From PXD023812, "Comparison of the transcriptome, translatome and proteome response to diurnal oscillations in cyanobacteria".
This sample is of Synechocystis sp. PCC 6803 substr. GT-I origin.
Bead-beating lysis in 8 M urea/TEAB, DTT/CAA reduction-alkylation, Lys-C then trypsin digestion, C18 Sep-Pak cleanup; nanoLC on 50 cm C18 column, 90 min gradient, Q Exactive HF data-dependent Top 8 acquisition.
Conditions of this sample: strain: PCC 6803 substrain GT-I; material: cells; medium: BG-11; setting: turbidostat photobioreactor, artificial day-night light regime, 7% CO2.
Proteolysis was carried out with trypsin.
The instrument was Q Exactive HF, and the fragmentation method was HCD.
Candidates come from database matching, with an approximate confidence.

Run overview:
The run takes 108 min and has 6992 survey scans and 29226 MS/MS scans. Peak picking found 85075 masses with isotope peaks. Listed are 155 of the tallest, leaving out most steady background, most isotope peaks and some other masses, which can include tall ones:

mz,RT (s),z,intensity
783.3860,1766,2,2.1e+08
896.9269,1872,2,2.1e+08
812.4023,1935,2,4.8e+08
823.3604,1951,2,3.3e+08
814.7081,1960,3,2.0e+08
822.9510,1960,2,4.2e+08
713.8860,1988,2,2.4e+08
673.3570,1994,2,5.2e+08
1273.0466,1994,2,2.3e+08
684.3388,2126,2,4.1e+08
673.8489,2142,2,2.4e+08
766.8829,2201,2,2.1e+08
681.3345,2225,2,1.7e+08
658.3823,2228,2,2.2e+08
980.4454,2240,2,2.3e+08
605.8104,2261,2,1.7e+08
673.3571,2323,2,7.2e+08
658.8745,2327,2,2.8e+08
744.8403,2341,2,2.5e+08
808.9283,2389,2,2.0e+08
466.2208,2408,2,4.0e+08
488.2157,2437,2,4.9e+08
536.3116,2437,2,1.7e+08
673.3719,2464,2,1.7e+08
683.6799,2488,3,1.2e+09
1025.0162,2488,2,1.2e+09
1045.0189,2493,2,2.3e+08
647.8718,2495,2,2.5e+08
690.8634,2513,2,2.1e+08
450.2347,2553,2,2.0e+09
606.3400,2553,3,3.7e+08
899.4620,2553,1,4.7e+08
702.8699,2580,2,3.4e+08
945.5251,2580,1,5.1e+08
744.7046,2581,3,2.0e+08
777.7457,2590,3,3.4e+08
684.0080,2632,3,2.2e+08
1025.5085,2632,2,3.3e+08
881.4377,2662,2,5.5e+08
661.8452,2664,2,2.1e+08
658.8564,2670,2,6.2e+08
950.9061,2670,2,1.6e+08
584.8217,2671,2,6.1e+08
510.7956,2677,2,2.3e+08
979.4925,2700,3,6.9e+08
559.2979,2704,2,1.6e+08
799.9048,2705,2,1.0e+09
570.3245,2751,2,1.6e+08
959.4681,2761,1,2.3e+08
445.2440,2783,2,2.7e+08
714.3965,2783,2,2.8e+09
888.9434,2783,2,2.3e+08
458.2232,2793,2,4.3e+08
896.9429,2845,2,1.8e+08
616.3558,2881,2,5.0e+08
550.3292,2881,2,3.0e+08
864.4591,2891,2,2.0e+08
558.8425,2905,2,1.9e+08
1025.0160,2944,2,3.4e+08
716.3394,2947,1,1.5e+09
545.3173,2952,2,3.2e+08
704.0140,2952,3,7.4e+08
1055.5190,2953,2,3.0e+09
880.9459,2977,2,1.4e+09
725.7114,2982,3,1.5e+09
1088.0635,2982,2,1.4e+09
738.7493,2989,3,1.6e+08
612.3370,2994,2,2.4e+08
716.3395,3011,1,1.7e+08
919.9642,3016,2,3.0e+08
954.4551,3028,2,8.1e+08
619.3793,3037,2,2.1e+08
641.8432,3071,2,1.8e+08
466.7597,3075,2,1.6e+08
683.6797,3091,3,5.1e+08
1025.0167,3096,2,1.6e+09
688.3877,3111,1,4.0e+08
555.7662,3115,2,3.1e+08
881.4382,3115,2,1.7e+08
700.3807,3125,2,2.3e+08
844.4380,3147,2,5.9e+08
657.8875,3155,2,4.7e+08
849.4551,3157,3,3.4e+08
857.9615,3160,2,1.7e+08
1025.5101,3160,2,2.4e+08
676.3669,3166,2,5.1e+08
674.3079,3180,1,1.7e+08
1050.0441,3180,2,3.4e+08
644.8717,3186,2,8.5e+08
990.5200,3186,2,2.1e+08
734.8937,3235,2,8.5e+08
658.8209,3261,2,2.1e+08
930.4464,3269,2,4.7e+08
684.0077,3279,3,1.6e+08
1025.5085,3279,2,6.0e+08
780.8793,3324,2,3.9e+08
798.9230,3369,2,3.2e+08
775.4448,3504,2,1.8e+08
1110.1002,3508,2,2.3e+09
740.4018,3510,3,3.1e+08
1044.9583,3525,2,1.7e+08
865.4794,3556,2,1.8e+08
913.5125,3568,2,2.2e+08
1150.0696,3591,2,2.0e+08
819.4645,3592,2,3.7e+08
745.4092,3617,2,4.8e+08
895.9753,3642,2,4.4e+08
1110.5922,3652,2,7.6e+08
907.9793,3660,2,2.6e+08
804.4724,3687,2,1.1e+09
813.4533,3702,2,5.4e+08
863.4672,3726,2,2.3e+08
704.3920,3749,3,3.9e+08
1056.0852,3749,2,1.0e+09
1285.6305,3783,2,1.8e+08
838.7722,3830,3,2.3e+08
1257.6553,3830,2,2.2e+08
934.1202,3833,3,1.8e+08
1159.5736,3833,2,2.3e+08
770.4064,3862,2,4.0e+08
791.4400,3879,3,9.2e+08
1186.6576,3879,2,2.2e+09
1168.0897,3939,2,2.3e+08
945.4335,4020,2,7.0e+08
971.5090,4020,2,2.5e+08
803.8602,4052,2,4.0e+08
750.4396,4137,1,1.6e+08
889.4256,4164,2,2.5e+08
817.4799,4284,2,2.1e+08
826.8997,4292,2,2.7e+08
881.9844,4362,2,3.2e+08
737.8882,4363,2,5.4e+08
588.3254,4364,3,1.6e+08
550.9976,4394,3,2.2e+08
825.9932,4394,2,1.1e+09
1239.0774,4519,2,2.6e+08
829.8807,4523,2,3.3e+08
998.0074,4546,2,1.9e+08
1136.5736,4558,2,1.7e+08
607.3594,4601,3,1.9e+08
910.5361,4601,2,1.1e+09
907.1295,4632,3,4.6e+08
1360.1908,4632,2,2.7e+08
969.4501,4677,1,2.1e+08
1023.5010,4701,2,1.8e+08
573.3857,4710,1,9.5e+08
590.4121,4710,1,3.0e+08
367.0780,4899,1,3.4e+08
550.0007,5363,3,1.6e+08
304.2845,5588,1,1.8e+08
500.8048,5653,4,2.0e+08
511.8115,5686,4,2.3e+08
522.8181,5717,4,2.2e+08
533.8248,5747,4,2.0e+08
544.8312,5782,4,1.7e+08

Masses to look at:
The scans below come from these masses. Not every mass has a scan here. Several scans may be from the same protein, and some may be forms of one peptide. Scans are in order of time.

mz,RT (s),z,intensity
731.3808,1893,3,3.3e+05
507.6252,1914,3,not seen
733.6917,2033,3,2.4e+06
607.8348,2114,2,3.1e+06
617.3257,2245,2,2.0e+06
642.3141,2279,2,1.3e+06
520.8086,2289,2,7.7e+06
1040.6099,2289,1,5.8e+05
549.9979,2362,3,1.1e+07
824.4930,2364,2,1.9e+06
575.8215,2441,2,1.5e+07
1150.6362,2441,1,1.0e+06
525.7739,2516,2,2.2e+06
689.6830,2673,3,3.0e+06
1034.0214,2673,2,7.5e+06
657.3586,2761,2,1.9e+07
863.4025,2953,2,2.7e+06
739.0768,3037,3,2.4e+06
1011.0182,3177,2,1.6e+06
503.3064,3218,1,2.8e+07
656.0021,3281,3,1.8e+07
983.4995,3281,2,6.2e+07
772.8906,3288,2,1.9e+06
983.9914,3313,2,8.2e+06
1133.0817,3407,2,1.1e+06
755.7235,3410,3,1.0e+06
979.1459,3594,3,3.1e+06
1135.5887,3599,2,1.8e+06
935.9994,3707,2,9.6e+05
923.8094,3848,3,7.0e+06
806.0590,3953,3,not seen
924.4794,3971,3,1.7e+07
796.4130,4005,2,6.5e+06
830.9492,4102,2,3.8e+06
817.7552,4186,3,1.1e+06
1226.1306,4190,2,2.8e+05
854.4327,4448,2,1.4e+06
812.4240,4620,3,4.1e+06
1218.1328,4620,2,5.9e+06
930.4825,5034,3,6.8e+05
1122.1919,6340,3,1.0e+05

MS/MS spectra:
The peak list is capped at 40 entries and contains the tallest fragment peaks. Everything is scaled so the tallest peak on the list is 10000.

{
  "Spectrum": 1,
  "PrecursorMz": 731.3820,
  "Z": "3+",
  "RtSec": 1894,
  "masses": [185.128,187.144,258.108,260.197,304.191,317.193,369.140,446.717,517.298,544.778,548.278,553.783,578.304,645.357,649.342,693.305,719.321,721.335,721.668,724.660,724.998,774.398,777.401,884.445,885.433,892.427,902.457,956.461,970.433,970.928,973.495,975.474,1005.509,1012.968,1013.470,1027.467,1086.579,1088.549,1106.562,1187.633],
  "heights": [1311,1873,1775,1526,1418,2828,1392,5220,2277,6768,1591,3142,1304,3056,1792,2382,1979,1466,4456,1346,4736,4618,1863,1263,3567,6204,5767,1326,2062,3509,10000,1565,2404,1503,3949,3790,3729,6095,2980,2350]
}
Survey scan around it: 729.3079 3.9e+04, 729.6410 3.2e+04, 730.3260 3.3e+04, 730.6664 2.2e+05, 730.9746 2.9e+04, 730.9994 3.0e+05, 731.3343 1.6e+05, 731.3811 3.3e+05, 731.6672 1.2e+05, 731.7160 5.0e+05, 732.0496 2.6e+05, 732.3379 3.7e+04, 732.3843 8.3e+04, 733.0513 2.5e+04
Assignments: y2 (260.197); y4 (517.298); y5 (645.357); y6 (774.398); y7 (902.457); y8 (973.495); y9 (1086.579); y10 (1187.633); b2 (185.128); b5 (578.304); b6 (649.342); b7 (777.401); b8 (892.427); b8^2 (446.717); b9 (1005.509); b10 (1106.562); b10^2 (553.783); y7-18 (884.445); y7-17 (885.433); y8-17 (956.461); b10-18 (1088.549); b10-18^2 (544.778); internal-QE (258.108)
Sequences that fit:
1. IAQHQAQDLTLAQEQEQLK (confident, 99%)
Source protein: Chromosome partition protein Smc (smc, P73340)

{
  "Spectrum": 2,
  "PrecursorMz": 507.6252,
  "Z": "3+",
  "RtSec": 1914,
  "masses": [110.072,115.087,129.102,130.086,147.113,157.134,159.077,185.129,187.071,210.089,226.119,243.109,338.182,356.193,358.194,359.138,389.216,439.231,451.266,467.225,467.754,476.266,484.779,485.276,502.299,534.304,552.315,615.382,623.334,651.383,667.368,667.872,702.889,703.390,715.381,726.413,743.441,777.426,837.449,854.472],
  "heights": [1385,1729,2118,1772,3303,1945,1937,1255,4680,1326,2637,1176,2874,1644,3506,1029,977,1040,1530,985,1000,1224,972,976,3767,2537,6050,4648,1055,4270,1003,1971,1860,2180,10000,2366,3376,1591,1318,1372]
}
Assignments: y1 (147.113); y4 (502.299); y5 (615.382); y6 (743.441); y8^2 (484.779); b3 (338.182); b4 (451.266); b5 (552.315); b7 (777.426); b7^2 (389.216); y1-18 (129.102); y1-17 (130.086); y4-17 (485.276); y6-17 (726.413); y7-17 (854.472); y8-17^2 (476.266); b5-18 (534.304); internal-PQ (226.119); internal-NQ (243.109); internal-QLN (356.193); internal-SHLT (439.231); immonium H (110.072)
Sequences that fit:
1. LSHLTPQQLNQLK picked at isotope +1 (confident, 99%)
Source protein: Histidinol dehydrogenase (hisD, P73058)

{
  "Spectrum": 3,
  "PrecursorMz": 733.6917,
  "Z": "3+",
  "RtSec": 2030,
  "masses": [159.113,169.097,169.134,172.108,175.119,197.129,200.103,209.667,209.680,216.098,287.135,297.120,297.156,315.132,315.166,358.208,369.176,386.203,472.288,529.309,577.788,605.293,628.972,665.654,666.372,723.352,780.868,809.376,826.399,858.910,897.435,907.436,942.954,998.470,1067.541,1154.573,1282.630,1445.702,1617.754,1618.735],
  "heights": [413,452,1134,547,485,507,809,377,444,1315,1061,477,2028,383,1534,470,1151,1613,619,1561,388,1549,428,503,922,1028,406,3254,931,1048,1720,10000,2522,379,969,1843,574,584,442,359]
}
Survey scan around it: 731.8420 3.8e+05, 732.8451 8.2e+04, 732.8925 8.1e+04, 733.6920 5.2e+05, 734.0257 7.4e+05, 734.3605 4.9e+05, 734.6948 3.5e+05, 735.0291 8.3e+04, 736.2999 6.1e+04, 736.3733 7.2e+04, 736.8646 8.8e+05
Assignments: y1 (175.119); y4 (472.288); y5 (529.309); y6 (666.372); y7 (826.399); y8 (897.435); y10 (1067.541); y11 (1154.573); y11^2 (577.788); y12 (1282.630); y13 (1445.702); y13^2 (723.352); y14^2 (780.868); y15 (1617.754); y15^2 (809.376); y16^2 (858.910); y17^2 (907.436); y18^2 (942.954); y18^3 (628.972); b3 (315.166); b4 (386.203); y3-17 (358.208); y19-17^2 (998.470); b2-18 (169.097); b3-18 (297.156); b4-17 (369.176); a2 (159.113); internal-PV-28 (169.134); internal-QA-28 (172.108); internal-PV (197.129); internal-QA (200.103); internal-SQ (216.098); internal-SQA (287.135)
Sequences that fit:
1. VSQAPVGDYQSGIAC[Carbamidomethyl]HGPLSR (confident, 99%)
Source protein: Putative amidase (sll0828, Q55424)

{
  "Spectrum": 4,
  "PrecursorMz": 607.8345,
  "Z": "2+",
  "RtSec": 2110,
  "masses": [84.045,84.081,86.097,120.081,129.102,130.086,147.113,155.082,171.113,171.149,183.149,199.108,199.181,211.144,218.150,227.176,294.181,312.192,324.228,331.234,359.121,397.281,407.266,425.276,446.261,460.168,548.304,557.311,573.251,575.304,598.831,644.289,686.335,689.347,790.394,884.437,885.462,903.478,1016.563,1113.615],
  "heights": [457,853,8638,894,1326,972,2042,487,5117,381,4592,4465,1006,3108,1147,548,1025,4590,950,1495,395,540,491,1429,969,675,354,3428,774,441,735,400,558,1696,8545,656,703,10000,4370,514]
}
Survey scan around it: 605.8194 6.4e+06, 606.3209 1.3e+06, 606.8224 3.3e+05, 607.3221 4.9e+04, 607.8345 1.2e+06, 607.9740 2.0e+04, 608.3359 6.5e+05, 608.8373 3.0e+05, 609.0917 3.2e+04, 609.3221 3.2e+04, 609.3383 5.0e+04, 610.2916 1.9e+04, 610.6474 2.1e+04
Assignments: y1 (147.113); y2 (218.150); y3 (331.234); y4 (446.261); y5 (575.304); y6 (689.347); y7 (790.394); y8 (903.478); y9 (1016.563); y10 (1113.615); y10^2 (557.311); b2 (199.108); b3 (312.192); b4 (425.276); b8 (884.437); y1-18 (129.102); y1-17 (130.086); y8-18 (885.462); y10-18^2 (548.304); b3-18 (294.181); b4-18 (407.266); a2 (171.113); a4 (397.281); precursor-18^2 (598.831); internal-PI-28 (183.149); internal-IL-28 (199.181); internal-PI (211.144); internal-IL (227.176); internal-PIL (324.228); internal-NED (359.121); internal-TNED (460.168); immonium E-18 (84.045); immonium K-17 (84.081); immonium L/I (86.097)
Sequences that fit:
1. TPILTNEDLAK (confident, 99%)
Source protein: Ferredoxin-dependent glutamate synthase 1 (gltB, P55037)

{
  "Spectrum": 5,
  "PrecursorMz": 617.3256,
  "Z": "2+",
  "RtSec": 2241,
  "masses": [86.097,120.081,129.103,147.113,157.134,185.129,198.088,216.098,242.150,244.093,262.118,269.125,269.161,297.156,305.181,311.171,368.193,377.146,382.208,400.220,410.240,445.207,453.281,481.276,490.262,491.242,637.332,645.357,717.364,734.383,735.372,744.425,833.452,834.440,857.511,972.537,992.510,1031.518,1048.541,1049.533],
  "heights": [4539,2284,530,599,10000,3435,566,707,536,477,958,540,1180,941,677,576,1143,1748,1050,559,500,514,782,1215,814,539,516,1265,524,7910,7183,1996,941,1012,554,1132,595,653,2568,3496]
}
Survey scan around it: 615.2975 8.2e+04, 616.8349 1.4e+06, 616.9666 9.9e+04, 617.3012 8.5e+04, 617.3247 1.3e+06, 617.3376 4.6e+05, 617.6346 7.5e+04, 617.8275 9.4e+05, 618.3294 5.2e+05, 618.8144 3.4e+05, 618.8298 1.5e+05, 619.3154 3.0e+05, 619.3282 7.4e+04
Assignments: y1 (147.113); y6 (645.357); y7 (744.425); y8 (857.511); y9 (972.537); b2 (262.118); b3 (377.146); y1-18 (129.103); immonium L/I (86.097); immonium F (120.081)
Sequences that fit:
1. FNDIVAQEGLK (confident, 99%)
Source protein: Ferredoxin-dependent glutamate synthase 1 (gltB, P55037)
Apparently also in the isolation window: ALGGTVPFGQASK (2+, m/z 616.84): b2 (185.129); b3 (242.150); y3 (305.181); b5 (400.220); y5 (490.262); y6 (637.332); y7 (734.383); y8 (833.452); y11 (1048.541)

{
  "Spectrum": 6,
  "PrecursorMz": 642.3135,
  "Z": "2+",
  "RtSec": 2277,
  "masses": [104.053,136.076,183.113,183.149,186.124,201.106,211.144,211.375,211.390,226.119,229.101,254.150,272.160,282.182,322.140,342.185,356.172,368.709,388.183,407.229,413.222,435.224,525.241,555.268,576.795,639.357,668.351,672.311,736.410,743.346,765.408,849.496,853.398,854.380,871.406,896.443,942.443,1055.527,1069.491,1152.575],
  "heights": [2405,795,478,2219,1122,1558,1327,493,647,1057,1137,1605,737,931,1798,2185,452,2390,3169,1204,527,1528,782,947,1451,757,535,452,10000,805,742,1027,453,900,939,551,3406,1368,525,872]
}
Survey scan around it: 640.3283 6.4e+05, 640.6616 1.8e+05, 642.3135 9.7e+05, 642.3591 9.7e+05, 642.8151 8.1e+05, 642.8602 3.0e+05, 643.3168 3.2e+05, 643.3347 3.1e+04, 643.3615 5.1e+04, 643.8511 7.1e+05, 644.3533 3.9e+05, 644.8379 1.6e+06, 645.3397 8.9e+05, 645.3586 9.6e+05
Assignments: y4 (388.183); y5 (525.241); y6 (672.311); y7 (743.346); y8 (871.406); y9 (942.443); y10 (1055.527); y11 (1152.575); y11^2 (576.795); b2 (229.101); b3 (342.185); b4 (413.222); b8 (896.443); y8-18 (853.398); y8-17 (854.380); a2 (201.106); internal-PI-28 (183.149); internal-PI (211.144); internal-PQ (226.119); internal-PIA (282.182); internal-AFH (356.172); immonium M (104.053)
Sequences that fit:
1. MPIAQAFHPQGS (confident, 99%)
Source protein: Glutamine-dependent NAD(+) synthetase (nadE, P74292)

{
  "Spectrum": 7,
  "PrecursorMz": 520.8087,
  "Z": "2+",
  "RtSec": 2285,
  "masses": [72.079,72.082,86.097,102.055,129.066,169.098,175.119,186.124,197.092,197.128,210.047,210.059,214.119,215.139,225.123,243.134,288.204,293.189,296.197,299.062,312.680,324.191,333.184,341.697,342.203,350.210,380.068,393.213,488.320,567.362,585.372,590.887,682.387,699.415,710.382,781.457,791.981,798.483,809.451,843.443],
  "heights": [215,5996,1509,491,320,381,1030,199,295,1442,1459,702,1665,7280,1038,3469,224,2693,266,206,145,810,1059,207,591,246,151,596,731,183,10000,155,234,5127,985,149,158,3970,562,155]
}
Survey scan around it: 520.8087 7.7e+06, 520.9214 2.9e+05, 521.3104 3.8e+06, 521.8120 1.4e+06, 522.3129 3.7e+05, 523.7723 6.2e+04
Assignments: y1 (175.119); y2 (288.204); y4 (488.320); y5 (585.372); y5^2 (293.189); y6 (699.415); y6^2 (350.210); y7 (798.483); b2 (243.134); b3 (342.203); y5-18 (567.362); y6-17 (682.387); y6-17^2 (341.697); y7-17 (781.457); b2-18 (225.123); b3-18 (324.191); a1 (102.055); a2 (215.139); internal-VN-28 (186.124); internal-VN (214.119); immonium V (72.082); immonium L/I (86.097)
Sequences that fit:
1. EIVNPSIIR (confident, 99%)
Source protein: Carboxysome shell protein CcmK1 (ccmK1, P72760)

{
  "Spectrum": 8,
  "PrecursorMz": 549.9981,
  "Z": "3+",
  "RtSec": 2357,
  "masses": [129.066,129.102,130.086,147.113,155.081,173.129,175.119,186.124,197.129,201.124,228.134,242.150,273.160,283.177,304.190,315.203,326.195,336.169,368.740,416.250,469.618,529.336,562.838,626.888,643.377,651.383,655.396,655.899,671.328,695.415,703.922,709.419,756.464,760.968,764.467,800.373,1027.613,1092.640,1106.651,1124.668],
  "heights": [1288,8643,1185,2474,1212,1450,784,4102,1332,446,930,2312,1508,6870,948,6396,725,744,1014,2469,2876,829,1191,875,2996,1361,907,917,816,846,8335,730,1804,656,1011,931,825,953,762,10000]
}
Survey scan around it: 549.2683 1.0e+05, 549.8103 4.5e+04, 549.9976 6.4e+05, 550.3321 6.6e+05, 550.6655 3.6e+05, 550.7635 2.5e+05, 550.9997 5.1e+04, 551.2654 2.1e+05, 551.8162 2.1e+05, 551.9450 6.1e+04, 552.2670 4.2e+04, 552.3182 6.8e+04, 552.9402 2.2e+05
Assignments: y1 (147.113); y3 (315.203); y4 (416.250); y5 (529.336); y6 (643.377); y7 (756.464); y10 (1027.613); y11 (1124.668); y11^2 (562.838); y12^2 (626.888); y13^2 (655.396); y14^2 (703.922); y14^3 (469.618); b2 (129.066); b3 (242.150); y1-18 (129.102); y1-17 (130.086); y2-17 (201.124); y11-18 (1106.651); y14-17^2 (695.415); internal-PG (155.081); internal-GK (186.124); internal-LN (228.134); internal-PGK (283.177); y13^2 iso1 (655.899)
Sequences that fit:
1. GALPGKPGTLLNITPAK (confident, 99%)
Source protein: Large ribosomal subunit protein uL3 (rplC, P73320)

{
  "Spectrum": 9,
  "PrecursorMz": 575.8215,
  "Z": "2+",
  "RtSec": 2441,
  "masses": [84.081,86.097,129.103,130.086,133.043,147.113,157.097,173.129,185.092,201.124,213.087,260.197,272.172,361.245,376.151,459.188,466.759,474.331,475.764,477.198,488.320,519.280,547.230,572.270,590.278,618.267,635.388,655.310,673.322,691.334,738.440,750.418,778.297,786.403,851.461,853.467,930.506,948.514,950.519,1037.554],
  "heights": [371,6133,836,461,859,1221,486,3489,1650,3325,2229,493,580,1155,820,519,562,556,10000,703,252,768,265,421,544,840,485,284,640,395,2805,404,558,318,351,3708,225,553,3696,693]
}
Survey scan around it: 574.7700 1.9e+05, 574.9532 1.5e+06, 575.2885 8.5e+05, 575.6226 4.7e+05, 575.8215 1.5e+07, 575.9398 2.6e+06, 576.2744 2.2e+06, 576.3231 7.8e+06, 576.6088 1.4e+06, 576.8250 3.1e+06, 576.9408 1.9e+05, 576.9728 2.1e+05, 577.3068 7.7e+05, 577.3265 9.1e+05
Assignments: y1 (147.113); y2 (260.197); y3 (361.245); y4 (474.331); y6 (738.440); y7 (853.467); y8 (950.519); y8^2 (475.764); y9 (1037.554); y9^2 (519.280); b2 (201.124); y1-18 (129.103); y1-17 (130.086); y8-18^2 (466.759); a2 (173.129); internal-SP-28 (157.097); internal-SP (185.092); internal-PD (213.087); internal-PDY (376.151); internal-PDYT (477.198); internal-PDYTI (590.278); internal-PDYTIT (691.334); immonium K-17 (84.081); immonium L/I (86.097)
Sequences that fit:
1. ISPDYTITLK (confident, 99%)
Source protein: Phosphate-binding protein (pstS, Q55199)

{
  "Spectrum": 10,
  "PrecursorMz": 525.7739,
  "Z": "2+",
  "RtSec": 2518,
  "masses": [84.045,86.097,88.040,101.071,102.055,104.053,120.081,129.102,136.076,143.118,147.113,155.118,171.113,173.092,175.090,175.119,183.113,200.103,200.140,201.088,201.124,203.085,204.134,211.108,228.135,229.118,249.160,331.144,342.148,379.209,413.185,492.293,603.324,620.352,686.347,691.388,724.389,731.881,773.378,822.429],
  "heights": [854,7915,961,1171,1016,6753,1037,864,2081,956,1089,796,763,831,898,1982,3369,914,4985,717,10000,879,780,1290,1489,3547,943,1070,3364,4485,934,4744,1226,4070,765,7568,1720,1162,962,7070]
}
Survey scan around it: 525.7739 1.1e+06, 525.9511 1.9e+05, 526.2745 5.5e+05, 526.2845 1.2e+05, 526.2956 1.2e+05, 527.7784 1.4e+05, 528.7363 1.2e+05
Assignments: y1 (175.119); y3 (379.209); y4 (492.293); y5 (620.352); y6 (691.388); y7 (822.429); b2 (229.118); y5-17 (603.324); b2-18 (211.108); b3-18 (342.148); b4-18 (413.185); a1 (102.055); a2 (201.124); internal-LG-28 (143.118); internal-LG (171.113); internal-MA-28 (175.090); internal-AQ (200.103); internal-MA (203.085); internal-MAQ (331.144); immonium E-18 (84.045); immonium L/I (86.097); immonium Q (101.071); immonium M (104.053); immonium F (120.081)
Sequences that fit:
1. EVMAQLGFR (confident, 99%)
Source protein: Ferredoxin-dependent glutamate synthase 1 (gltB, P55037)

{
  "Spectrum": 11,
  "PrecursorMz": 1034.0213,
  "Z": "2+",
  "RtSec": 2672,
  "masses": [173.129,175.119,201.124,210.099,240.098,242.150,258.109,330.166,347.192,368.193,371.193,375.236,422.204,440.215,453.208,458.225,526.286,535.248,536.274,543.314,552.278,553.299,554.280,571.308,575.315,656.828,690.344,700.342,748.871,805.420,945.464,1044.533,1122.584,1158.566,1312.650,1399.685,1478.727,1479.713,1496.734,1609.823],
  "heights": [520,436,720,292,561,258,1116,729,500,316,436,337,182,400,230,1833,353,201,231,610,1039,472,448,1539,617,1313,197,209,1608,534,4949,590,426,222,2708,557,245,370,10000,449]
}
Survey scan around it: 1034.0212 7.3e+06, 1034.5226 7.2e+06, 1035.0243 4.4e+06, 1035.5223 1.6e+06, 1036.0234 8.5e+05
Assignments: y1 (175.119); y3 (375.236); y5 (575.315); y6 (690.344); y9 (945.464); y10 (1044.533); y11 (1158.566); y13 (1312.650); y13^2 (656.828); y14 (1399.685); y14^2 (700.342); y15 (1496.734); y15^2 (748.871); y16 (1609.823); y16^2 (805.420); b2 (201.124); b3 (330.166); b4 (458.225); b5 (571.308); b11 (1122.584); y15-18 (1478.727); y15-17 (1479.713); b4-18 (440.215); b5-18 (553.299); b5-17 (554.280); a2 (173.129); a5 (543.314); internal-EQ-18 (240.098); internal-QL (242.150); internal-EQ (258.109); internal-PGNV (368.193); internal-LEQ (371.193); internal-PSPGN (453.208); internal-PSPGNV (552.278)
Sequences that fit:
1. SLEQLPSPGNVPGTDAESLR (confident, 99%)
Source protein: Ferredoxin-dependent glutamate synthase 1 (gltB, P55037)

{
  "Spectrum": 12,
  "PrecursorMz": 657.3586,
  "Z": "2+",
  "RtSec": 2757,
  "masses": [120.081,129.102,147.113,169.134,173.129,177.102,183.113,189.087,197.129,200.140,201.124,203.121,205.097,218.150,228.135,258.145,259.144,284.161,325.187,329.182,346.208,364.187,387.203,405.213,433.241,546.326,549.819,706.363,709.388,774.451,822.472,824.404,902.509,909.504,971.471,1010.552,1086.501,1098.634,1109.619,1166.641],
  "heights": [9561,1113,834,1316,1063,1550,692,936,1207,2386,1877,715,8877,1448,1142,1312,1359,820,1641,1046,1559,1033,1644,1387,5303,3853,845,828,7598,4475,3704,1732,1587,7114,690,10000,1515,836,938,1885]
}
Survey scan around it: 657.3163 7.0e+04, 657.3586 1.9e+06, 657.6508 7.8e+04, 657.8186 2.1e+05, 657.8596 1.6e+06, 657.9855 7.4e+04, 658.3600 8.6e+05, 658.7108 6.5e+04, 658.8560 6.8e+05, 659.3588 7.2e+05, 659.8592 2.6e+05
Assignments: y1 (147.113); y2 (218.150); y3 (346.208); y4 (433.241); y5 (546.326); y6 (709.388); y7 (822.472); y8 (909.504); y9 (1010.552); y10 (1109.619); y11 (1166.641); b2 (205.097); b4 (405.213); y1-18 (129.102); y2-18 (200.140); y2-17 (201.124); y3-17 (329.182); b4-18 (387.203); a2 (177.102); internal-TS (189.087); internal-GVT (258.145); internal-SLY (364.187); immonium F (120.081)
Sequences that fit:
1. FGVTSLYLSQAK (confident, 99%)
Source protein: Ferredoxin-dependent glutamate synthase 1 (gltB, P55037)

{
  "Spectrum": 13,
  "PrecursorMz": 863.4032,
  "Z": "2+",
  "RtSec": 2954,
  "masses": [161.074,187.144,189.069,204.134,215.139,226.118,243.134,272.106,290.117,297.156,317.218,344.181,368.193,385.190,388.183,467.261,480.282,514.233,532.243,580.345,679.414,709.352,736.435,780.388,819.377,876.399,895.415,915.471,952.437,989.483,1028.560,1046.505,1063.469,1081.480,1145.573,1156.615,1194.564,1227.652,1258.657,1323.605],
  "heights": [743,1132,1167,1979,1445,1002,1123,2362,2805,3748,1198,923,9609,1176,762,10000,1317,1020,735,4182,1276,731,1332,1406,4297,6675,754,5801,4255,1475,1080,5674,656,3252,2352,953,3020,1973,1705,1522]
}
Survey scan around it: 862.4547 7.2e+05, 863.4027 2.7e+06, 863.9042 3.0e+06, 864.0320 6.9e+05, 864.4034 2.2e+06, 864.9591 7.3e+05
Assignments: y2 (204.134); y3 (317.218); y4 (480.282); y6 (709.352); y7 (780.388); y8 (895.415); y9 (952.437); y10 (1081.480); y11 (1194.564); y12 (1323.605); b2 (189.069); b3 (290.117); b5 (532.243); y10-18 (1063.469); b3-18 (272.106); b4-18 (385.190); b5-18 (514.233); a2 (161.074); internal-TLE (344.181)
Sequences that fit:
1. GMTLELEGDANDYLGK (confident, 99%)
Source protein: Ferredoxin-dependent glutamate synthase 1 (gltB, P55037)

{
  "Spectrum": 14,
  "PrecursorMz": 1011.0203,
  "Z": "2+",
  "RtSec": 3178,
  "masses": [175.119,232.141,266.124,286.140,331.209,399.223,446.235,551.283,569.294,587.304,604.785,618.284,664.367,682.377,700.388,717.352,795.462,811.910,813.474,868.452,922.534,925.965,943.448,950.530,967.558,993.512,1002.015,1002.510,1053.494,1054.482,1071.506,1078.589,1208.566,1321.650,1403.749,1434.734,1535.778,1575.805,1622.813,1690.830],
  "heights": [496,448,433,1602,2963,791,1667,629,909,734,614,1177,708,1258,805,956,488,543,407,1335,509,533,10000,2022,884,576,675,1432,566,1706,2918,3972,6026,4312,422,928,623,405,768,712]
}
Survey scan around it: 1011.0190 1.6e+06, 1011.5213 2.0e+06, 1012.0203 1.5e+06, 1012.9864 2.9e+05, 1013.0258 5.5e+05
Assignments: y1 (175.119); y2 (232.141); y3 (331.209); y4 (446.235); y6 (618.284); y7 (717.352); y9 (943.448); y10 (1071.506); y11 (1208.566); y11^2 (604.785); y12 (1321.650); y13 (1434.734); y14 (1535.778); y15 (1622.813); y15^2 (811.910); y16^2 (868.452); y17^2 (925.965); b3 (286.140); b4 (399.223); b6 (587.304); b7 (700.388); b8 (813.474); b9 (950.530); b10 (1078.589); b13 (1403.749); b15 (1575.805); b16 (1690.830); y10-18 (1053.494); y10-17 (1054.482); b6-18 (569.294); b7-18 (682.377); b8-18 (795.462); a9 (922.534); precursor-18^2 (1002.015); precursor-17^2 (1002.510); internal-HQ (266.124)
Sequences that fit:
1. GIDLSTILHQPEVGDDVGR (confident, 99%)
Source protein: Ferredoxin-dependent glutamate synthase 1 (gltB, P55037)

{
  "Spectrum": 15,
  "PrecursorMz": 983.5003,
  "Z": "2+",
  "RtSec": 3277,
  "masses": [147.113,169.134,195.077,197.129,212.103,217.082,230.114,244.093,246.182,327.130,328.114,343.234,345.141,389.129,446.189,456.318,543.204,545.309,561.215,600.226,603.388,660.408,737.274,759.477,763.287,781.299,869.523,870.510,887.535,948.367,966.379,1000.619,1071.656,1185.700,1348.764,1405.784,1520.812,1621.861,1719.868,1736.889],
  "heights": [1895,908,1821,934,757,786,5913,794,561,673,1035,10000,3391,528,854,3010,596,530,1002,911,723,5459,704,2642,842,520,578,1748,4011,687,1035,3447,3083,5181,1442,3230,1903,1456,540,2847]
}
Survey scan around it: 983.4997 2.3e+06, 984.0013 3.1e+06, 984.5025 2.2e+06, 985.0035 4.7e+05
Assignments: y1 (147.113); y2 (246.182); y3 (343.234); y4 (456.318); y5 (603.388); y6 (660.408); y7 (759.477); y8 (887.535); y9 (1000.619); y10 (1071.656); y11 (1185.700); y12 (1348.764); y13 (1405.784); y14 (1520.812); y15 (1621.861); y16 (1736.889); b2 (230.114); b3 (345.141); b4 (446.189); b5 (561.215); b7 (781.299); b9 (966.379); y8-17 (870.510); y16-17 (1719.868); b2-18 (212.103); b3-18 (327.130); b3-17 (328.114); b5-18 (543.204); b6-18 (600.226); b7-18 (763.287); b9-18 (948.367); internal-PV-28 (169.134); internal-PV (197.129); internal-DT (217.082); internal-QD (244.093); internal-DTDG (389.129)
Sequences that fit:
1. TQDTDGYNAIQVGFLPVK (confident, 99%)
Source protein: Large ribosomal subunit protein uL3 (rplC, P73320)

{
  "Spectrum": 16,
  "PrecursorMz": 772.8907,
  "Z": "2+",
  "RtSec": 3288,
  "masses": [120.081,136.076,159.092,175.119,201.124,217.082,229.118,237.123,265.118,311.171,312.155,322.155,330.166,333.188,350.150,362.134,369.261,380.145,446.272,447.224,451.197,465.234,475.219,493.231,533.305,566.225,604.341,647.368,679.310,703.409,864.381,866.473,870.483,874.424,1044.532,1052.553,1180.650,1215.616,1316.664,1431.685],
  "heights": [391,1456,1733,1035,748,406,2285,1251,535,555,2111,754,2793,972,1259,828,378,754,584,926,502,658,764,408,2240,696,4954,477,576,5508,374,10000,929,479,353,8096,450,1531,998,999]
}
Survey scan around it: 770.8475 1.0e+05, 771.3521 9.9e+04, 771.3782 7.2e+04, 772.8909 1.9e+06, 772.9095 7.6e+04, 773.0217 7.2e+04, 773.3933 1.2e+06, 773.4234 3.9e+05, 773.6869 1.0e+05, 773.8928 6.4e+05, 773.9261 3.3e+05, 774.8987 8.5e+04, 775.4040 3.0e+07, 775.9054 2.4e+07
Assignments: y1 (175.119); y3 (333.188); y4 (446.272); y5 (533.305); y6 (604.341); y7 (703.409); y8 (866.473); y9 (1052.553); y10 (1215.616); y11 (1316.664); y12 (1431.685); b2 (229.118); b3 (330.166); b4 (493.231); b5 (679.310); b3-18 (312.155); b4-18 (475.219); a2 (201.124); a4 (465.234); internal-DT (217.082); internal-TY-28 (237.123); internal-TY (265.118); internal-YW-28 (322.155); internal-YW (350.150); internal-DTY-18 (362.134); internal-DTY (380.145); internal-TYW (451.197); internal-DTYW (566.225); immonium Y (136.076); immonium W (159.092)
Sequences that fit:
1. IDTYWYVASLSAR (confident, 99%)
Source protein: Ferredoxin-dependent glutamate synthase 1 (gltB, P55037)

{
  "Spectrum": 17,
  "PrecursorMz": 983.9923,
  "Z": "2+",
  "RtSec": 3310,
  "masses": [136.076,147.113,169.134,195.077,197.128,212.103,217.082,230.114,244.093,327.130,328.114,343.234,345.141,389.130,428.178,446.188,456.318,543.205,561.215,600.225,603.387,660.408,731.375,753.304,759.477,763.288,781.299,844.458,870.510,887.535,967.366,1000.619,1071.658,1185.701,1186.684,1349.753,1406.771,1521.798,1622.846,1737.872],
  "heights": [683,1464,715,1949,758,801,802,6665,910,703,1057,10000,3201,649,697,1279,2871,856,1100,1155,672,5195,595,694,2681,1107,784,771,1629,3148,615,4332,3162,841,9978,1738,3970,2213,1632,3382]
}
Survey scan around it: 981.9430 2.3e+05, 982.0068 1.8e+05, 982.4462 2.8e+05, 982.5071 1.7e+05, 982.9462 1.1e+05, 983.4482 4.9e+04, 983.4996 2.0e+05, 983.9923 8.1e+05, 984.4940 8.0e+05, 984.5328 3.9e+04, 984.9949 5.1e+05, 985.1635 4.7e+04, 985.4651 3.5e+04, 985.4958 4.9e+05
Against scan 15, the neutral mass is about 0.98 Da heavier. The peaks in common include scan 15's y3, y4, y5, y6, y7, y8, y9 and y10. Moved by the same mass: scan 15's b9 to 967.366, y11 to 1186.684, y12 to 1349.753, y13 to 1406.771, y14 to 1521.798.
Assignments: y1 (147.113); y3 (343.234); y4 (456.318); y5 (603.387); y6 (660.408); y7 (759.477); y8 (887.535); y9 (1000.619); y10 (1071.658); y11 (1186.684); y12 (1349.753); y13 (1406.771); y14 (1521.798); y15 (1622.846); y16 (1737.872); b2 (230.114); b3 (345.141); b4 (446.188); b5 (561.215); b7 (781.299); b9 (967.366); y8-17 (870.510); b2-18 (212.103); b3-18 (327.130); b3-17 (328.114); b4-18 (428.178); b5-18 (543.205); b6-18 (600.225); b7-18 (763.288); a7 (753.304); internal-PV-28 (169.134); internal-PV (197.128); internal-DT (217.082); internal-QD (244.093); internal-DTDG (389.130); immonium Y (136.076)
Sequences that fit:
1. TQDTDGYN[Deamidated]AIQVGFLPVK (confident, 99%)
Source protein: Large ribosomal subunit protein uL3 (rplC, P73320)

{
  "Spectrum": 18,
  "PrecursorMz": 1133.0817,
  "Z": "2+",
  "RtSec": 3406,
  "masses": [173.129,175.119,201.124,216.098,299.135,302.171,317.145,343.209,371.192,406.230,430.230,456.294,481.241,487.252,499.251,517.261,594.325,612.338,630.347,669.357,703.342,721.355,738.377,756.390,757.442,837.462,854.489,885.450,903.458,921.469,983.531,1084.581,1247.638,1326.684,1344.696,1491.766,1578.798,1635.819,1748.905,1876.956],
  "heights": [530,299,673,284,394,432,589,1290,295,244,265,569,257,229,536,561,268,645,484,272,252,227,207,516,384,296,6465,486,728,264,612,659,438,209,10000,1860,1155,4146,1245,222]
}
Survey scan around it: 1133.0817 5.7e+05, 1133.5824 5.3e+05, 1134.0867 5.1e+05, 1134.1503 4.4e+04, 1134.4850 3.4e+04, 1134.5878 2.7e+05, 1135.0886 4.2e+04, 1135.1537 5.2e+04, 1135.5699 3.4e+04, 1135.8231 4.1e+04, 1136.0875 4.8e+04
Assignments: y1 (175.119); y3 (343.209); y4 (456.294); y7 (757.442); y8 (854.489); y9 (983.531); y10 (1084.581); y11 (1247.638); y12 (1344.696); y13 (1491.766); y14 (1578.798); y15 (1635.819); y16 (1748.905); y17 (1876.956); b2 (201.124); b3 (302.171); b5 (517.261); b6 (630.347); b9 (921.469); y8-17 (837.462); y12-18 (1326.684); b4-18 (371.192); b5-18 (499.251); b6-18 (612.338); b7-18 (669.357); b8-18 (756.390); b9-18 (903.458); a2 (173.129); internal-SQ (216.098); internal-TSQ-18 (299.135); internal-TSQ (317.145); internal-TSQL (430.230)
Sequences that fit:
1. TVTSQLGSFPYTEPPGFLPAR (confident, 99%)
Source protein: Putative amidase (sll0828, Q55424)

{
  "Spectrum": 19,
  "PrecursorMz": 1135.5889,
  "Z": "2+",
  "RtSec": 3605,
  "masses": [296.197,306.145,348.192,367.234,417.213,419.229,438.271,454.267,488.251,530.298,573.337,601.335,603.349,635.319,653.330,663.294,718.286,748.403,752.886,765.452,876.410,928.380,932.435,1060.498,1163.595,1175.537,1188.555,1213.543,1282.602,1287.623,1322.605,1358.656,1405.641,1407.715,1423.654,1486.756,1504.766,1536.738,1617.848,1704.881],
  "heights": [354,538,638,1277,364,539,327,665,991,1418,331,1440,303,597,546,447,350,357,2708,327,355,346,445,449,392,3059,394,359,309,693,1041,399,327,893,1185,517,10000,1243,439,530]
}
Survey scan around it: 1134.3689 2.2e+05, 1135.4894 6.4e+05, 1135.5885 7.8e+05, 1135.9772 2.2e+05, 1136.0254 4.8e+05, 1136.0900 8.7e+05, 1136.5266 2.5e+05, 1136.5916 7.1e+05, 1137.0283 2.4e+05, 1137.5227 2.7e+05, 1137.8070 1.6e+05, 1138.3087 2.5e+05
Assignments: y6 (573.337); y12 (1163.595); y14 (1407.715); y15 (1504.766); y15^2 (752.886); y16 (1617.848); y17 (1704.881); b3 (348.192); b4 (419.229); b6 (653.330); y15-18 (1486.756); b6-18 (635.319); b7-18 (748.403); internal-AYA (306.145)
Sequences that fit:
1. LAYAFSLPPFSSSSEIQGAVAK (fairly confident, 90%)
Source protein: Putative amidase (sll0828, Q55424)
Apparently also in the isolation window: AMFNDGVLTFPAMNVNDADTK (2+, m/z 1136.03): y6 (663.294); y8 (876.410); y11 (1175.537); y12 (1322.605); y13 (1423.654); y14 (1536.738)

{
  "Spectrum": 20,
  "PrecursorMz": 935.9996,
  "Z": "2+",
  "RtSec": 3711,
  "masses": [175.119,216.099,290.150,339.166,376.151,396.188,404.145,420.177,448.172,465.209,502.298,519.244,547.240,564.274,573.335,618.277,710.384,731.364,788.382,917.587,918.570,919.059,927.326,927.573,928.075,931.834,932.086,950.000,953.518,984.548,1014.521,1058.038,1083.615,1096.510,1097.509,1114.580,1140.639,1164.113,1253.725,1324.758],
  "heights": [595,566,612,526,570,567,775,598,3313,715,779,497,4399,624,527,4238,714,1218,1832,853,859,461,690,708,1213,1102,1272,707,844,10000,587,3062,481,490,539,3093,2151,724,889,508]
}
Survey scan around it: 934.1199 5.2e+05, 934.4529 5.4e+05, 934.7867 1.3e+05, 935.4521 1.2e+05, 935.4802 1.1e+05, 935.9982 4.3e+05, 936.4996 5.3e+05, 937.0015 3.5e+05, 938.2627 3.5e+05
Assignments: no ion series assigned
Sequences that fit:
1. ALGEEEQLAVAAQLATQK picked at isotope +1 (tentative, 45%)
2. VATDLGLLDETIAQQQR (doubtful, 10%)
3. none of these (tentative, 45%)
Source protein: Chromosome partition protein Smc (smc, P73340), if the peptide is right

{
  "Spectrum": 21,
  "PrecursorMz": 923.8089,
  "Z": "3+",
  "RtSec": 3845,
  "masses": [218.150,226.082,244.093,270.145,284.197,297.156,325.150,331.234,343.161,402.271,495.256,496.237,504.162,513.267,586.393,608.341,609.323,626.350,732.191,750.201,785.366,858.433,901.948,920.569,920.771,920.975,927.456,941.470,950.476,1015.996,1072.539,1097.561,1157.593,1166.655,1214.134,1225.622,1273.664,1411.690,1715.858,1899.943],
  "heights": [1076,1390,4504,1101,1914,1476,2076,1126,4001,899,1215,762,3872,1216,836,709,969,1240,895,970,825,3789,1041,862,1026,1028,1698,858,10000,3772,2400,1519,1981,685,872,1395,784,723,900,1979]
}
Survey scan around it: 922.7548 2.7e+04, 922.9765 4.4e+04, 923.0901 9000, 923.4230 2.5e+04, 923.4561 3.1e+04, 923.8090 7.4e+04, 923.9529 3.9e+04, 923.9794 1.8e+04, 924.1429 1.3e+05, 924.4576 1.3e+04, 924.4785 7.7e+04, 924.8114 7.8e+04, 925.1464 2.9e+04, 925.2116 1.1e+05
Assignments: y2 (218.150); y3 (331.234); y4 (402.271); y6 (586.393); y11 (1166.655); y16 (1715.858); y16^2 (858.433); y17^2 (901.948); y18 (1899.943); y18^2 (950.476); y19^2 (1015.996); y20^2 (1072.539); y22^2 (1157.593); y23^2 (1214.134); b2 (244.093); b3 (343.161); b5 (513.267); b6 (626.350); y18-18^2 (941.470); b2-18 (226.082); b3-18 (325.150); b5-18 (495.256); b5-17 (496.237); b6-18 (608.341); b6-17 (609.323); internal-LGI (284.197)
Sequences that fit:
1. ENVLGILMPSPYSSDHSIQDALALAK (confident, 99%)
Source protein: Glutamine-dependent NAD(+) synthetase (nadE, P74292)

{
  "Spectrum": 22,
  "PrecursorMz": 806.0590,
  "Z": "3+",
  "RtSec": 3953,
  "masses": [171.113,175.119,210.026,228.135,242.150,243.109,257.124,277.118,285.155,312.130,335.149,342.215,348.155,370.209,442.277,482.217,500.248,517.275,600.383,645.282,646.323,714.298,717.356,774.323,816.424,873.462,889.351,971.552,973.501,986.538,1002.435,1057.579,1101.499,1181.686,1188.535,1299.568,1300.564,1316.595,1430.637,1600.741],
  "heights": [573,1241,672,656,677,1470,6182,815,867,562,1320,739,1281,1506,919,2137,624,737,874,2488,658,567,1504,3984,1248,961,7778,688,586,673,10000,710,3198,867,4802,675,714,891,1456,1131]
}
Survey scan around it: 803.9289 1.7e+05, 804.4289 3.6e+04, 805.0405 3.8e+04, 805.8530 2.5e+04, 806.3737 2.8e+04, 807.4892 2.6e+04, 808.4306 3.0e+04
Assignments: y1 (175.119); y2 (335.149); y3 (482.217); y4 (645.282); y5 (774.323); y6 (889.351); y7 (1002.435); y8 (1101.499); y9 (1188.535); y10 (1316.595); y11 (1430.637); y13 (1600.741); b3 (257.124); b4 (370.209); b5 (517.275); b6 (646.323); b7 (717.356); b8 (816.424); b10 (986.538); y10-17 (1299.568); b5-17 (500.248); a4 (342.215); internal-AV (171.113); internal-LN (228.135); internal-QI (242.150); internal-NQ (243.109); internal-FE (277.118); internal-GLN (285.155); internal-FEA (348.155); y10-17 iso1 (1300.564)
Sequences that fit:
1. GAQIFEAVGLNQSVIDEYFC[Carbamidomethyl]R (confident, 99%)
Source protein: Ferredoxin-dependent glutamate synthase 1 (gltB, P55037)

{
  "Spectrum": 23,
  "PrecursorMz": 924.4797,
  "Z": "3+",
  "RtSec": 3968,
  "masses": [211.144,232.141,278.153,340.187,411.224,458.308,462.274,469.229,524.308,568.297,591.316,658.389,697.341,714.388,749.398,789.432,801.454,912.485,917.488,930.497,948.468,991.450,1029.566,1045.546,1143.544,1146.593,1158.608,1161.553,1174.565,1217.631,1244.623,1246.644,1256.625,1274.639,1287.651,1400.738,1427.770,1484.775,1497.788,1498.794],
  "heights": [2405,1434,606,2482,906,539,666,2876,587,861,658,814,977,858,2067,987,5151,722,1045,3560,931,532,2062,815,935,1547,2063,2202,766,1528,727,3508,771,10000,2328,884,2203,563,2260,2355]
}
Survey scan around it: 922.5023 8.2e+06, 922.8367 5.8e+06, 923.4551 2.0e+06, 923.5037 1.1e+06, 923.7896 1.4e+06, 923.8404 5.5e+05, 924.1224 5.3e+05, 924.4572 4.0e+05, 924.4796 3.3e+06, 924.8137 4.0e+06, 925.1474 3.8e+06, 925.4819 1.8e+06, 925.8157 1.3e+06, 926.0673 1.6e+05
Assignments: y2 (278.153); y4 (462.274); y5 (591.316); y7 (801.454); y8 (930.497); y9 (1029.566); y10 (1158.608); y11 (1287.651); y12 (1400.738); y13 (1497.788); y13^2 (749.398); y21^2 (1244.623); b10 (1161.553); b11 (1274.639); b13 (1484.775); y8-18 (912.485); b10-18 (1143.544); b11-18 (1256.625); a11 (1246.644); internal-IP (211.144); internal-PLE (340.187); internal-PIEA (411.224); internal-PLEE (469.229); internal-PIEAI (524.308); internal-PLEEV (568.297); internal-PLEEVE (697.341); y13 iso1 (1498.794)
Sequences that fit:
1. GLLDFQDRESIPLEEVEPIEAIMK (confident, 99%)
Source protein: Ferredoxin-dependent glutamate synthase 1 (gltB, P55037)

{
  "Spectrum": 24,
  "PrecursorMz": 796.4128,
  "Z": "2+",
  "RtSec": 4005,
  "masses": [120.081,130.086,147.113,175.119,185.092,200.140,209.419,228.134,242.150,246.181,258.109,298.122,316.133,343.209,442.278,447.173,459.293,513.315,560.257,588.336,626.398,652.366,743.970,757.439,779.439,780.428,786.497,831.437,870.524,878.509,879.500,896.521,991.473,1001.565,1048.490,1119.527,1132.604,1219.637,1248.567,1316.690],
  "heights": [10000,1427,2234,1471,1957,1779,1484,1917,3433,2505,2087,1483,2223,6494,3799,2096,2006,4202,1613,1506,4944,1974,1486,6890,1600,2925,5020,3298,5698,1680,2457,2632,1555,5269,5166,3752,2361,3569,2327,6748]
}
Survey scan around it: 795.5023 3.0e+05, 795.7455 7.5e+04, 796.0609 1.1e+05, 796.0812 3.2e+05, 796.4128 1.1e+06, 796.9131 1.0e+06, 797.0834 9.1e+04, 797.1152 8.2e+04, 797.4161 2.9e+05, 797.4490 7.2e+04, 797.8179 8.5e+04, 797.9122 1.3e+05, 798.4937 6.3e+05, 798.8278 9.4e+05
Assignments: y1 (175.119); y3 (343.209); y4 (442.278); y5 (513.315); y6 (626.398); y7 (757.439); y8 (870.524); y9 (1001.565); y10 (1132.604); y11 (1219.637); y12 (1316.690); internal-PS (185.092); internal-PSM-18 (298.122); internal-PSM (316.133); internal-PSMM (447.173); internal-PSMML (560.257); immonium F (120.081)
Sequences that fit:
1. GAFPSMMLMLAVPAR (confident, 99%)
Source protein: Histidinol dehydrogenase (hisD, P73058)
Apparently also in the isolation window: QVLTNLGAVLQEAGC[Carbamidomethyl]GWENVVK (3+, m/z 795.75): y1 (147.113); b2 (228.134); y2 (246.181); y4 (459.293); y5 (588.336); y7 (831.437); b9 (896.521); y8 (991.473); y9 (1048.490); y10 (1119.527); y11 (1248.567)

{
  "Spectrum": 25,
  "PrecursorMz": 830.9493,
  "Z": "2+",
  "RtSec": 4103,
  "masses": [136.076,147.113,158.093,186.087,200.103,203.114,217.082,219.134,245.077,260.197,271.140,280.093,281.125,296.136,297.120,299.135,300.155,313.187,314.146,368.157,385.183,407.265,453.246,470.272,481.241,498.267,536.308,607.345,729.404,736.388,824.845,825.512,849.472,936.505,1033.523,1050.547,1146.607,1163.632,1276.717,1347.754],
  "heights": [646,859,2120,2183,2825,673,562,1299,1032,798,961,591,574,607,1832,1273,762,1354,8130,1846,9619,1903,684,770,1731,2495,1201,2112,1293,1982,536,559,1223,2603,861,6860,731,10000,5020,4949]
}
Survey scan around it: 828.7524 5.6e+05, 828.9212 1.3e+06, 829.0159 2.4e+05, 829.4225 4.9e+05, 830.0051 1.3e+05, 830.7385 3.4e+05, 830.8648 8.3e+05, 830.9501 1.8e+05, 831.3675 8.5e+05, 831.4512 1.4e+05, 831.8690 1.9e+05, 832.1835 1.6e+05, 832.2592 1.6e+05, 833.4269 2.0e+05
Assignments: y1 (147.113); y10 (1163.632); y11 (1276.717); b2 (200.103); b4 (385.183); b5 (498.267); y10-17 (1146.607); b4-17 (368.157); b5-17 (481.241); a5 (470.272); internal-QGQ (314.146)
Sequences that fit:
1. AQGQLPLRLMHGDPK (tentative, 40%)
2. none of these (tentative, 60%)
Source protein: Slr1880 protein (slr1880, P73647), if the peptide is right

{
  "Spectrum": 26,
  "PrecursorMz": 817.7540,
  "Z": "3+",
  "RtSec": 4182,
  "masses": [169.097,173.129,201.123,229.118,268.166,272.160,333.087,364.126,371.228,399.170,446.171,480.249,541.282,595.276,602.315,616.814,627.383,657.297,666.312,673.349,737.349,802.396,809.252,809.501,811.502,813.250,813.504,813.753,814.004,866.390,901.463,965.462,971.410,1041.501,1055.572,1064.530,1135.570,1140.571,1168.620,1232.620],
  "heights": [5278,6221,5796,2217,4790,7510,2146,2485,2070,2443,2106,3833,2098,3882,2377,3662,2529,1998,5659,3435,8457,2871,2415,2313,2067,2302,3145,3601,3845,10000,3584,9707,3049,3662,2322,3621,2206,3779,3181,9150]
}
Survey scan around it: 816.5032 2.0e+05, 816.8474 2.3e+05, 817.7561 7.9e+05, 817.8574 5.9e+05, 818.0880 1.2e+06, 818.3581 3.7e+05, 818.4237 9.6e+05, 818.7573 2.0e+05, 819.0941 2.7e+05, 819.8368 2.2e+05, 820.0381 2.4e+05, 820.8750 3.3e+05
Assignments: y4 (480.249); y5 (595.276); y6 (666.312); y7 (737.349); y8 (866.390); y9 (965.462); y10 (1064.530); y11 (1135.570); y12 (1232.620); y12^2 (616.814); b2 (201.123); b3 (272.160); b4 (371.228); y6-64 (602.315); y7-64 (673.349); y8-64 (802.396); y9-64 (901.463); y12-64 (1168.620); b6-18 (541.282); a2 (173.129); internal-PA (169.097); internal-VE (229.118); internal-PAV (268.166)
Sequences that fit:
1. SIAVGMIETLGFPAVVEAADSM[Oxidation]VK (confident, 99%)
Source protein: Carboxysome shell protein CcmK1 (ccmK1, P72760)

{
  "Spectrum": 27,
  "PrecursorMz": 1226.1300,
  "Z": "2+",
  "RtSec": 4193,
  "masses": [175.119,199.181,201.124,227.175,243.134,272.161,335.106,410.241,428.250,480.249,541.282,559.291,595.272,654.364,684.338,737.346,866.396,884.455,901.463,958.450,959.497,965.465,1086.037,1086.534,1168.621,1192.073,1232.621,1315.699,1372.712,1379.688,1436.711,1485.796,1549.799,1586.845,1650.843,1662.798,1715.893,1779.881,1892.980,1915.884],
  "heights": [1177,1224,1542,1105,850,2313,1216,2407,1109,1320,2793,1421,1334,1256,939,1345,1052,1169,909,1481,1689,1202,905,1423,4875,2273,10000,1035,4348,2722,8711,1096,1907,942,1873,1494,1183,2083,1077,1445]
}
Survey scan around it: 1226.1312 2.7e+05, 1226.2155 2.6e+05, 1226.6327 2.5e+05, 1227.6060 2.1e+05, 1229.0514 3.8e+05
The same neutral mass as scan 26, at another charge and at about the same time. Recurring here: scan 26's b2, b3, y4, y5, y7, y8, y9 and y12.
Assignments: y4 (480.249); y5 (595.272); y7 (737.346); y8 (866.396); y9 (965.465); y12 (1232.621); y13 (1379.688); y14 (1436.711); y15 (1549.799); y16 (1650.843); y17 (1779.881); y18 (1892.980); b2 (201.124); b3 (272.161); b5 (428.250); b6 (559.291); y9-64 (901.463); y12-64 (1168.621); y13-64 (1315.699); y14-64 (1372.712); y15-64 (1485.796); y16-64 (1586.845); y17-64 (1715.893); b5-18 (410.241); b6-18 (541.282); b7-18 (654.364); b9-18 (884.455); internal-IE (243.134)
Sequences that fit:
1. SIAVGMIETLGFPAVVEAADSM[Oxidation]VK (confident, 99%)
Source protein: Carboxysome shell protein CcmK1 (ccmK1, P72760)

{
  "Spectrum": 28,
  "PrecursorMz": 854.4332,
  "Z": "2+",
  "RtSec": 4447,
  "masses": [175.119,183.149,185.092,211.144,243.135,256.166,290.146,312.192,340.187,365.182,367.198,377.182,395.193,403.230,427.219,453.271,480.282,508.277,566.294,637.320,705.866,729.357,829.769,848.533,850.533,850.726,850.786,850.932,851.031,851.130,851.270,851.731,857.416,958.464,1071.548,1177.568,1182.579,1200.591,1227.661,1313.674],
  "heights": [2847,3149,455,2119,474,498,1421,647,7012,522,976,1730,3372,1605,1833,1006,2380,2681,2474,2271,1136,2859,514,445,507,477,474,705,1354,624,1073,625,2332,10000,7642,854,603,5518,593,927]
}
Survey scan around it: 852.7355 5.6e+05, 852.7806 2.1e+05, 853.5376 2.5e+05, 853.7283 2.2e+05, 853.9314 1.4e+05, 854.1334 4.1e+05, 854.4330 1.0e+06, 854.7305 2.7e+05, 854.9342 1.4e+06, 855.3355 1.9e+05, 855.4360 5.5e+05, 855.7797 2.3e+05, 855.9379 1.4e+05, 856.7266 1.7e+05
Assignments: y1 (175.119); y2 (290.146); y3 (403.230); y4 (566.294); y5 (729.357); y6 (857.416); y7 (958.464); y8 (1071.548); y9 (1200.591); y10 (1313.674); y11^2 (705.866); b4 (395.193); b5 (508.277); b6 (637.320); y9-18 (1182.579); b4-18 (377.182); a4 (367.198); a5 (480.282); internal-PL-28 (183.149); internal-SP (185.092); internal-PL (211.144); internal-LE (243.135); internal-PLE (340.187); internal-SPLE (427.219); internal-PLEI (453.271)
Sequences that fit:
1. [Gln->pyro-Glu]-QVSPLEITQYYLDR (confident, 99%)
Source protein: Putative amidase (sll0828, Q55424)

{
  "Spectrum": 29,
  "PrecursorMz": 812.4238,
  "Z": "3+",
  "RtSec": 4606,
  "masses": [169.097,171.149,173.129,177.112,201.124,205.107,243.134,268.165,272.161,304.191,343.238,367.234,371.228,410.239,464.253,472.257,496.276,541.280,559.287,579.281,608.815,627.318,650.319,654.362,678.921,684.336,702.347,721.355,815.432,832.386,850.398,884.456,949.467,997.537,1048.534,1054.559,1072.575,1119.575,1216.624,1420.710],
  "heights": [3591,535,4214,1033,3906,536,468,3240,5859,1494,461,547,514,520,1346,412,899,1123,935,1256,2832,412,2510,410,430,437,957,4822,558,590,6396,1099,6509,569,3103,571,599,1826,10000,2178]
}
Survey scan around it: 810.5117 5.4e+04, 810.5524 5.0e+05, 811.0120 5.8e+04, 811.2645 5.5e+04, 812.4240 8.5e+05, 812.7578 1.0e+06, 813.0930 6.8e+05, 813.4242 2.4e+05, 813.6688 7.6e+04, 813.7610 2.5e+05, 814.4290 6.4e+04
Compared with scan 26, the neutral mass is about 15.99 Da lighter. Recurring here: that scan's b2, b3 and b4. Shifted by that mass: scan 26's y4 to 464.253, y5 to 579.281, y6 to 650.319, y7 to 721.355, y8 to 850.398.
Assignments: y4 (464.253); y5 (579.281); y6 (650.319); y7 (721.355); y8 (850.398); y9 (949.467); y10 (1048.534); y11 (1119.575); y12 (1216.624); y12^2 (608.815); y14 (1420.710); b2 (201.124); b3 (272.161); b4 (371.228); b6 (559.287); b11 (1072.575); y8-18 (832.386); y14-17^2 (702.347); b5-18 (410.239); b6-18 (541.280); b7-18 (654.362); b9-18 (884.456); b10-18 (997.537); b11-18 (1054.559); a2 (173.129); internal-PA (169.097); internal-IE (243.134); internal-PAV (268.165); internal-PAVV (367.234); internal-PAVVE (496.276)
Sequences that fit:
1. SIAVGMIETLGFPAVVEAADSMVK (confident, 99%)
Source protein: Carboxysome shell protein CcmK1 (ccmK1, P72760)

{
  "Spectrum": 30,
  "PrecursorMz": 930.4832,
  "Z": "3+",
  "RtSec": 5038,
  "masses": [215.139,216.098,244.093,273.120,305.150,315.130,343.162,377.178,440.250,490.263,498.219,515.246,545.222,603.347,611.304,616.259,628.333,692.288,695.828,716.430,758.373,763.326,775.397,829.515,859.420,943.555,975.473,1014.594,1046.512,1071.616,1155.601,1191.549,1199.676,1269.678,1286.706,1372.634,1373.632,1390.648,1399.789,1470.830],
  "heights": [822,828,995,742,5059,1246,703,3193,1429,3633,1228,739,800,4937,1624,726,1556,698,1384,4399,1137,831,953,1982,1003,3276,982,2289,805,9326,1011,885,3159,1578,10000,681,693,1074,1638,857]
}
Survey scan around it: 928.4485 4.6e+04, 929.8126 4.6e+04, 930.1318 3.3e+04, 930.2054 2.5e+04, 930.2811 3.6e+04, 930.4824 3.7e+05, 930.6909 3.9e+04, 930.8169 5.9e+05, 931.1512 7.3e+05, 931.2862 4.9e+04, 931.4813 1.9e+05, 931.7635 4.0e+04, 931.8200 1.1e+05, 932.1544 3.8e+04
Assignments: y3 (377.178); y4 (490.263); y5 (603.347); y6 (716.430); y7 (829.515); y8 (943.555); y9 (1014.594); y10 (1071.616); y11 (1199.676); y12 (1286.706); y13 (1399.789); y14 (1470.830); b5 (515.246); b6 (628.333); b7 (775.397); b11 (1191.549); b13 (1390.648); y2-17 (273.120); y12-17 (1269.678); b5-17 (498.219); b6-17 (611.304); b7-17 (758.373); b8-17 (859.420); b13-18 (1372.634); b13-17 (1373.632); internal-SQ (216.098); internal-DQ (244.093); internal-ADQ (315.130); internal-LDN (343.162)
Sequences that fit:
1. TALDNLFTEADQAISQGANLIILSDR (confident, 99%)
Source protein: Ferredoxin-dependent glutamate synthase 1 (gltB, P55037)

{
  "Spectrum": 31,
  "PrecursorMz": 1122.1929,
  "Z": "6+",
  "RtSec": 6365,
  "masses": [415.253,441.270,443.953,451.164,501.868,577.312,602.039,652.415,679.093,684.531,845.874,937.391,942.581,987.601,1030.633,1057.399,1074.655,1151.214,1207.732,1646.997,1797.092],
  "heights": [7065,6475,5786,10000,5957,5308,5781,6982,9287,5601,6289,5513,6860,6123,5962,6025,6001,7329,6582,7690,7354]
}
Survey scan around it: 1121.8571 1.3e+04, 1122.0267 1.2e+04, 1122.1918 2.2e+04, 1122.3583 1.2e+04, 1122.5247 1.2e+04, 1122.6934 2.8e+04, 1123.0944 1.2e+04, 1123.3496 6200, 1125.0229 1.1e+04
Assignments: no ion series assigned
Sequences that fit: no reliable match

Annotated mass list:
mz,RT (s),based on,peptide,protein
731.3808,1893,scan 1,IAQHQAQDLTLAQEQEQLK,smc
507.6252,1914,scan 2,LSHLTPQQLNQLK picked at isotope +1,hisD
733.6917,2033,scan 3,VSQAPVGDYQSGIAC[Carbamidomethyl]HGPLSR,sll0828
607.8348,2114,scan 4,TPILTNEDLAK,gltB
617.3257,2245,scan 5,FNDIVAQEGLK,gltB
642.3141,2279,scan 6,MPIAQAFHPQGS,nadE
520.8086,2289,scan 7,EIVNPSIIR,ccmK1
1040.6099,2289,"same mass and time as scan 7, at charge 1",EIVNPSIIR,ccmK1
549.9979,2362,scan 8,GALPGKPGTLLNITPAK,rplC
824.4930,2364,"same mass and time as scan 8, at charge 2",GALPGKPGTLLNITPAK,rplC
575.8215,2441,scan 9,ISPDYTITLK,pstS
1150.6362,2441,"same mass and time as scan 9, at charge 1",ISPDYTITLK,pstS
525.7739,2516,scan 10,EVMAQLGFR,gltB
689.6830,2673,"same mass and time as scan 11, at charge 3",SLEQLPSPGNVPGTDAESLR,gltB
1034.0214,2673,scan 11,SLEQLPSPGNVPGTDAESLR,gltB
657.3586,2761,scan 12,FGVTSLYLSQAK,gltB
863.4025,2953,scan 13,GMTLELEGDANDYLGK,gltB
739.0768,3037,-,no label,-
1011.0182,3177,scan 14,GIDLSTILHQPEVGDDVGR,gltB
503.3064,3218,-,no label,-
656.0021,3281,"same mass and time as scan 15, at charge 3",TQDTDGYNAIQVGFLPVK,rplC
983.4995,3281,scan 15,TQDTDGYNAIQVGFLPVK,rplC
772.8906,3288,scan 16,IDTYWYVASLSAR,gltB
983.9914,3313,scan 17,TQDTDGYN[Deamidated]AIQVGFLPVK,rplC
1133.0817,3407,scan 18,TVTSQLGSFPYTEPPGFLPAR,sll0828
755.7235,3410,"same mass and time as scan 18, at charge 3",TVTSQLGSFPYTEPPGFLPAR,sll0828
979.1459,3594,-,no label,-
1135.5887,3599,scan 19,LAYAFSLPPFSSSSEIQGAVAK,sll0828
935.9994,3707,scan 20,ALGEEEQLAVAAQLATQK picked at isotope +1 (only a guess),"smc, if the peptide is right"
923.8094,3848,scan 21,ENVLGILMPSPYSSDHSIQDALALAK,nadE
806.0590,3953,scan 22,GAQIFEAVGLNQSVIDEYFC[Carbamidomethyl]R,gltB
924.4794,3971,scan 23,GLLDFQDRESIPLEEVEPIEAIMK,gltB
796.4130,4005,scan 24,GAFPSMMLMLAVPAR,hisD
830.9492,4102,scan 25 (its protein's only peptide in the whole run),AQGQLPLRLMHGDPK (only a guess),"Slr1880 protein (P73647), if the peptide is right (rests on one peptide)"
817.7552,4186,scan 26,SIAVGMIETLGFPAVVEAADSM[Oxidation]VK,ccmK1
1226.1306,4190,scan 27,SIAVGMIETLGFPAVVEAADSM[Oxidation]VK,ccmK1
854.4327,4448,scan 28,[Gln->pyro-Glu]-QVSPLEITQYYLDR,sll0828
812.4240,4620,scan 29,SIAVGMIETLGFPAVVEAADSMVK,ccmK1
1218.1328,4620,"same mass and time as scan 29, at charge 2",SIAVGMIETLGFPAVVEAADSMVK,ccmK1
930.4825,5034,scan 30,TALDNLFTEADQAISQGANLIILSDR,gltB
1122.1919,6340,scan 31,no label,-

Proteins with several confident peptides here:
- Scans 2 and 24: 2 peptides of Histidinol dehydrogenase (hisD, P73058). These scans cover residues 7-19 and 136-150 of its 434 residues.
- Scans 3, 18, 19 and 28: 4 peptides of Putative amidase (sll0828, Q55424). These scans cover residues 58-71, 164-184, 240-260 and 303-324 of its 506 residues.
- Scans 4, 5, 10, 11, 12, 13, 14, 16, 22, 23 and 30: 11 peptides of Ferredoxin-dependent glutamate synthase 1 (gltB, P55037). These scans cover residues 135-145, 207-219, 470-489, 588-598, 627-652, 764-784, 875-898, 963-974, 1196-1204, 1229-1247 and 1333-1348 of its 1550 residues.
- Scans 6 and 21: 2 peptides of Glutamine-dependent NAD(+) synthetase (nadE, P74292). These scans cover residues 325-350 and 547-558 of its 558 residues.
- Scans 7, 26, 27 and 29: 2 peptides of Carboxysome shell protein CcmK1 (ccmK1, P72760). These scans cover residues 2-25 and 102-110 of its 111 residues.
- Scans 8, 15 and 17: 2 peptides of Large ribosomal subunit protein uL3 (rplC, P73320). These scans cover residues 41-58 and 192-208 of its 213 residues.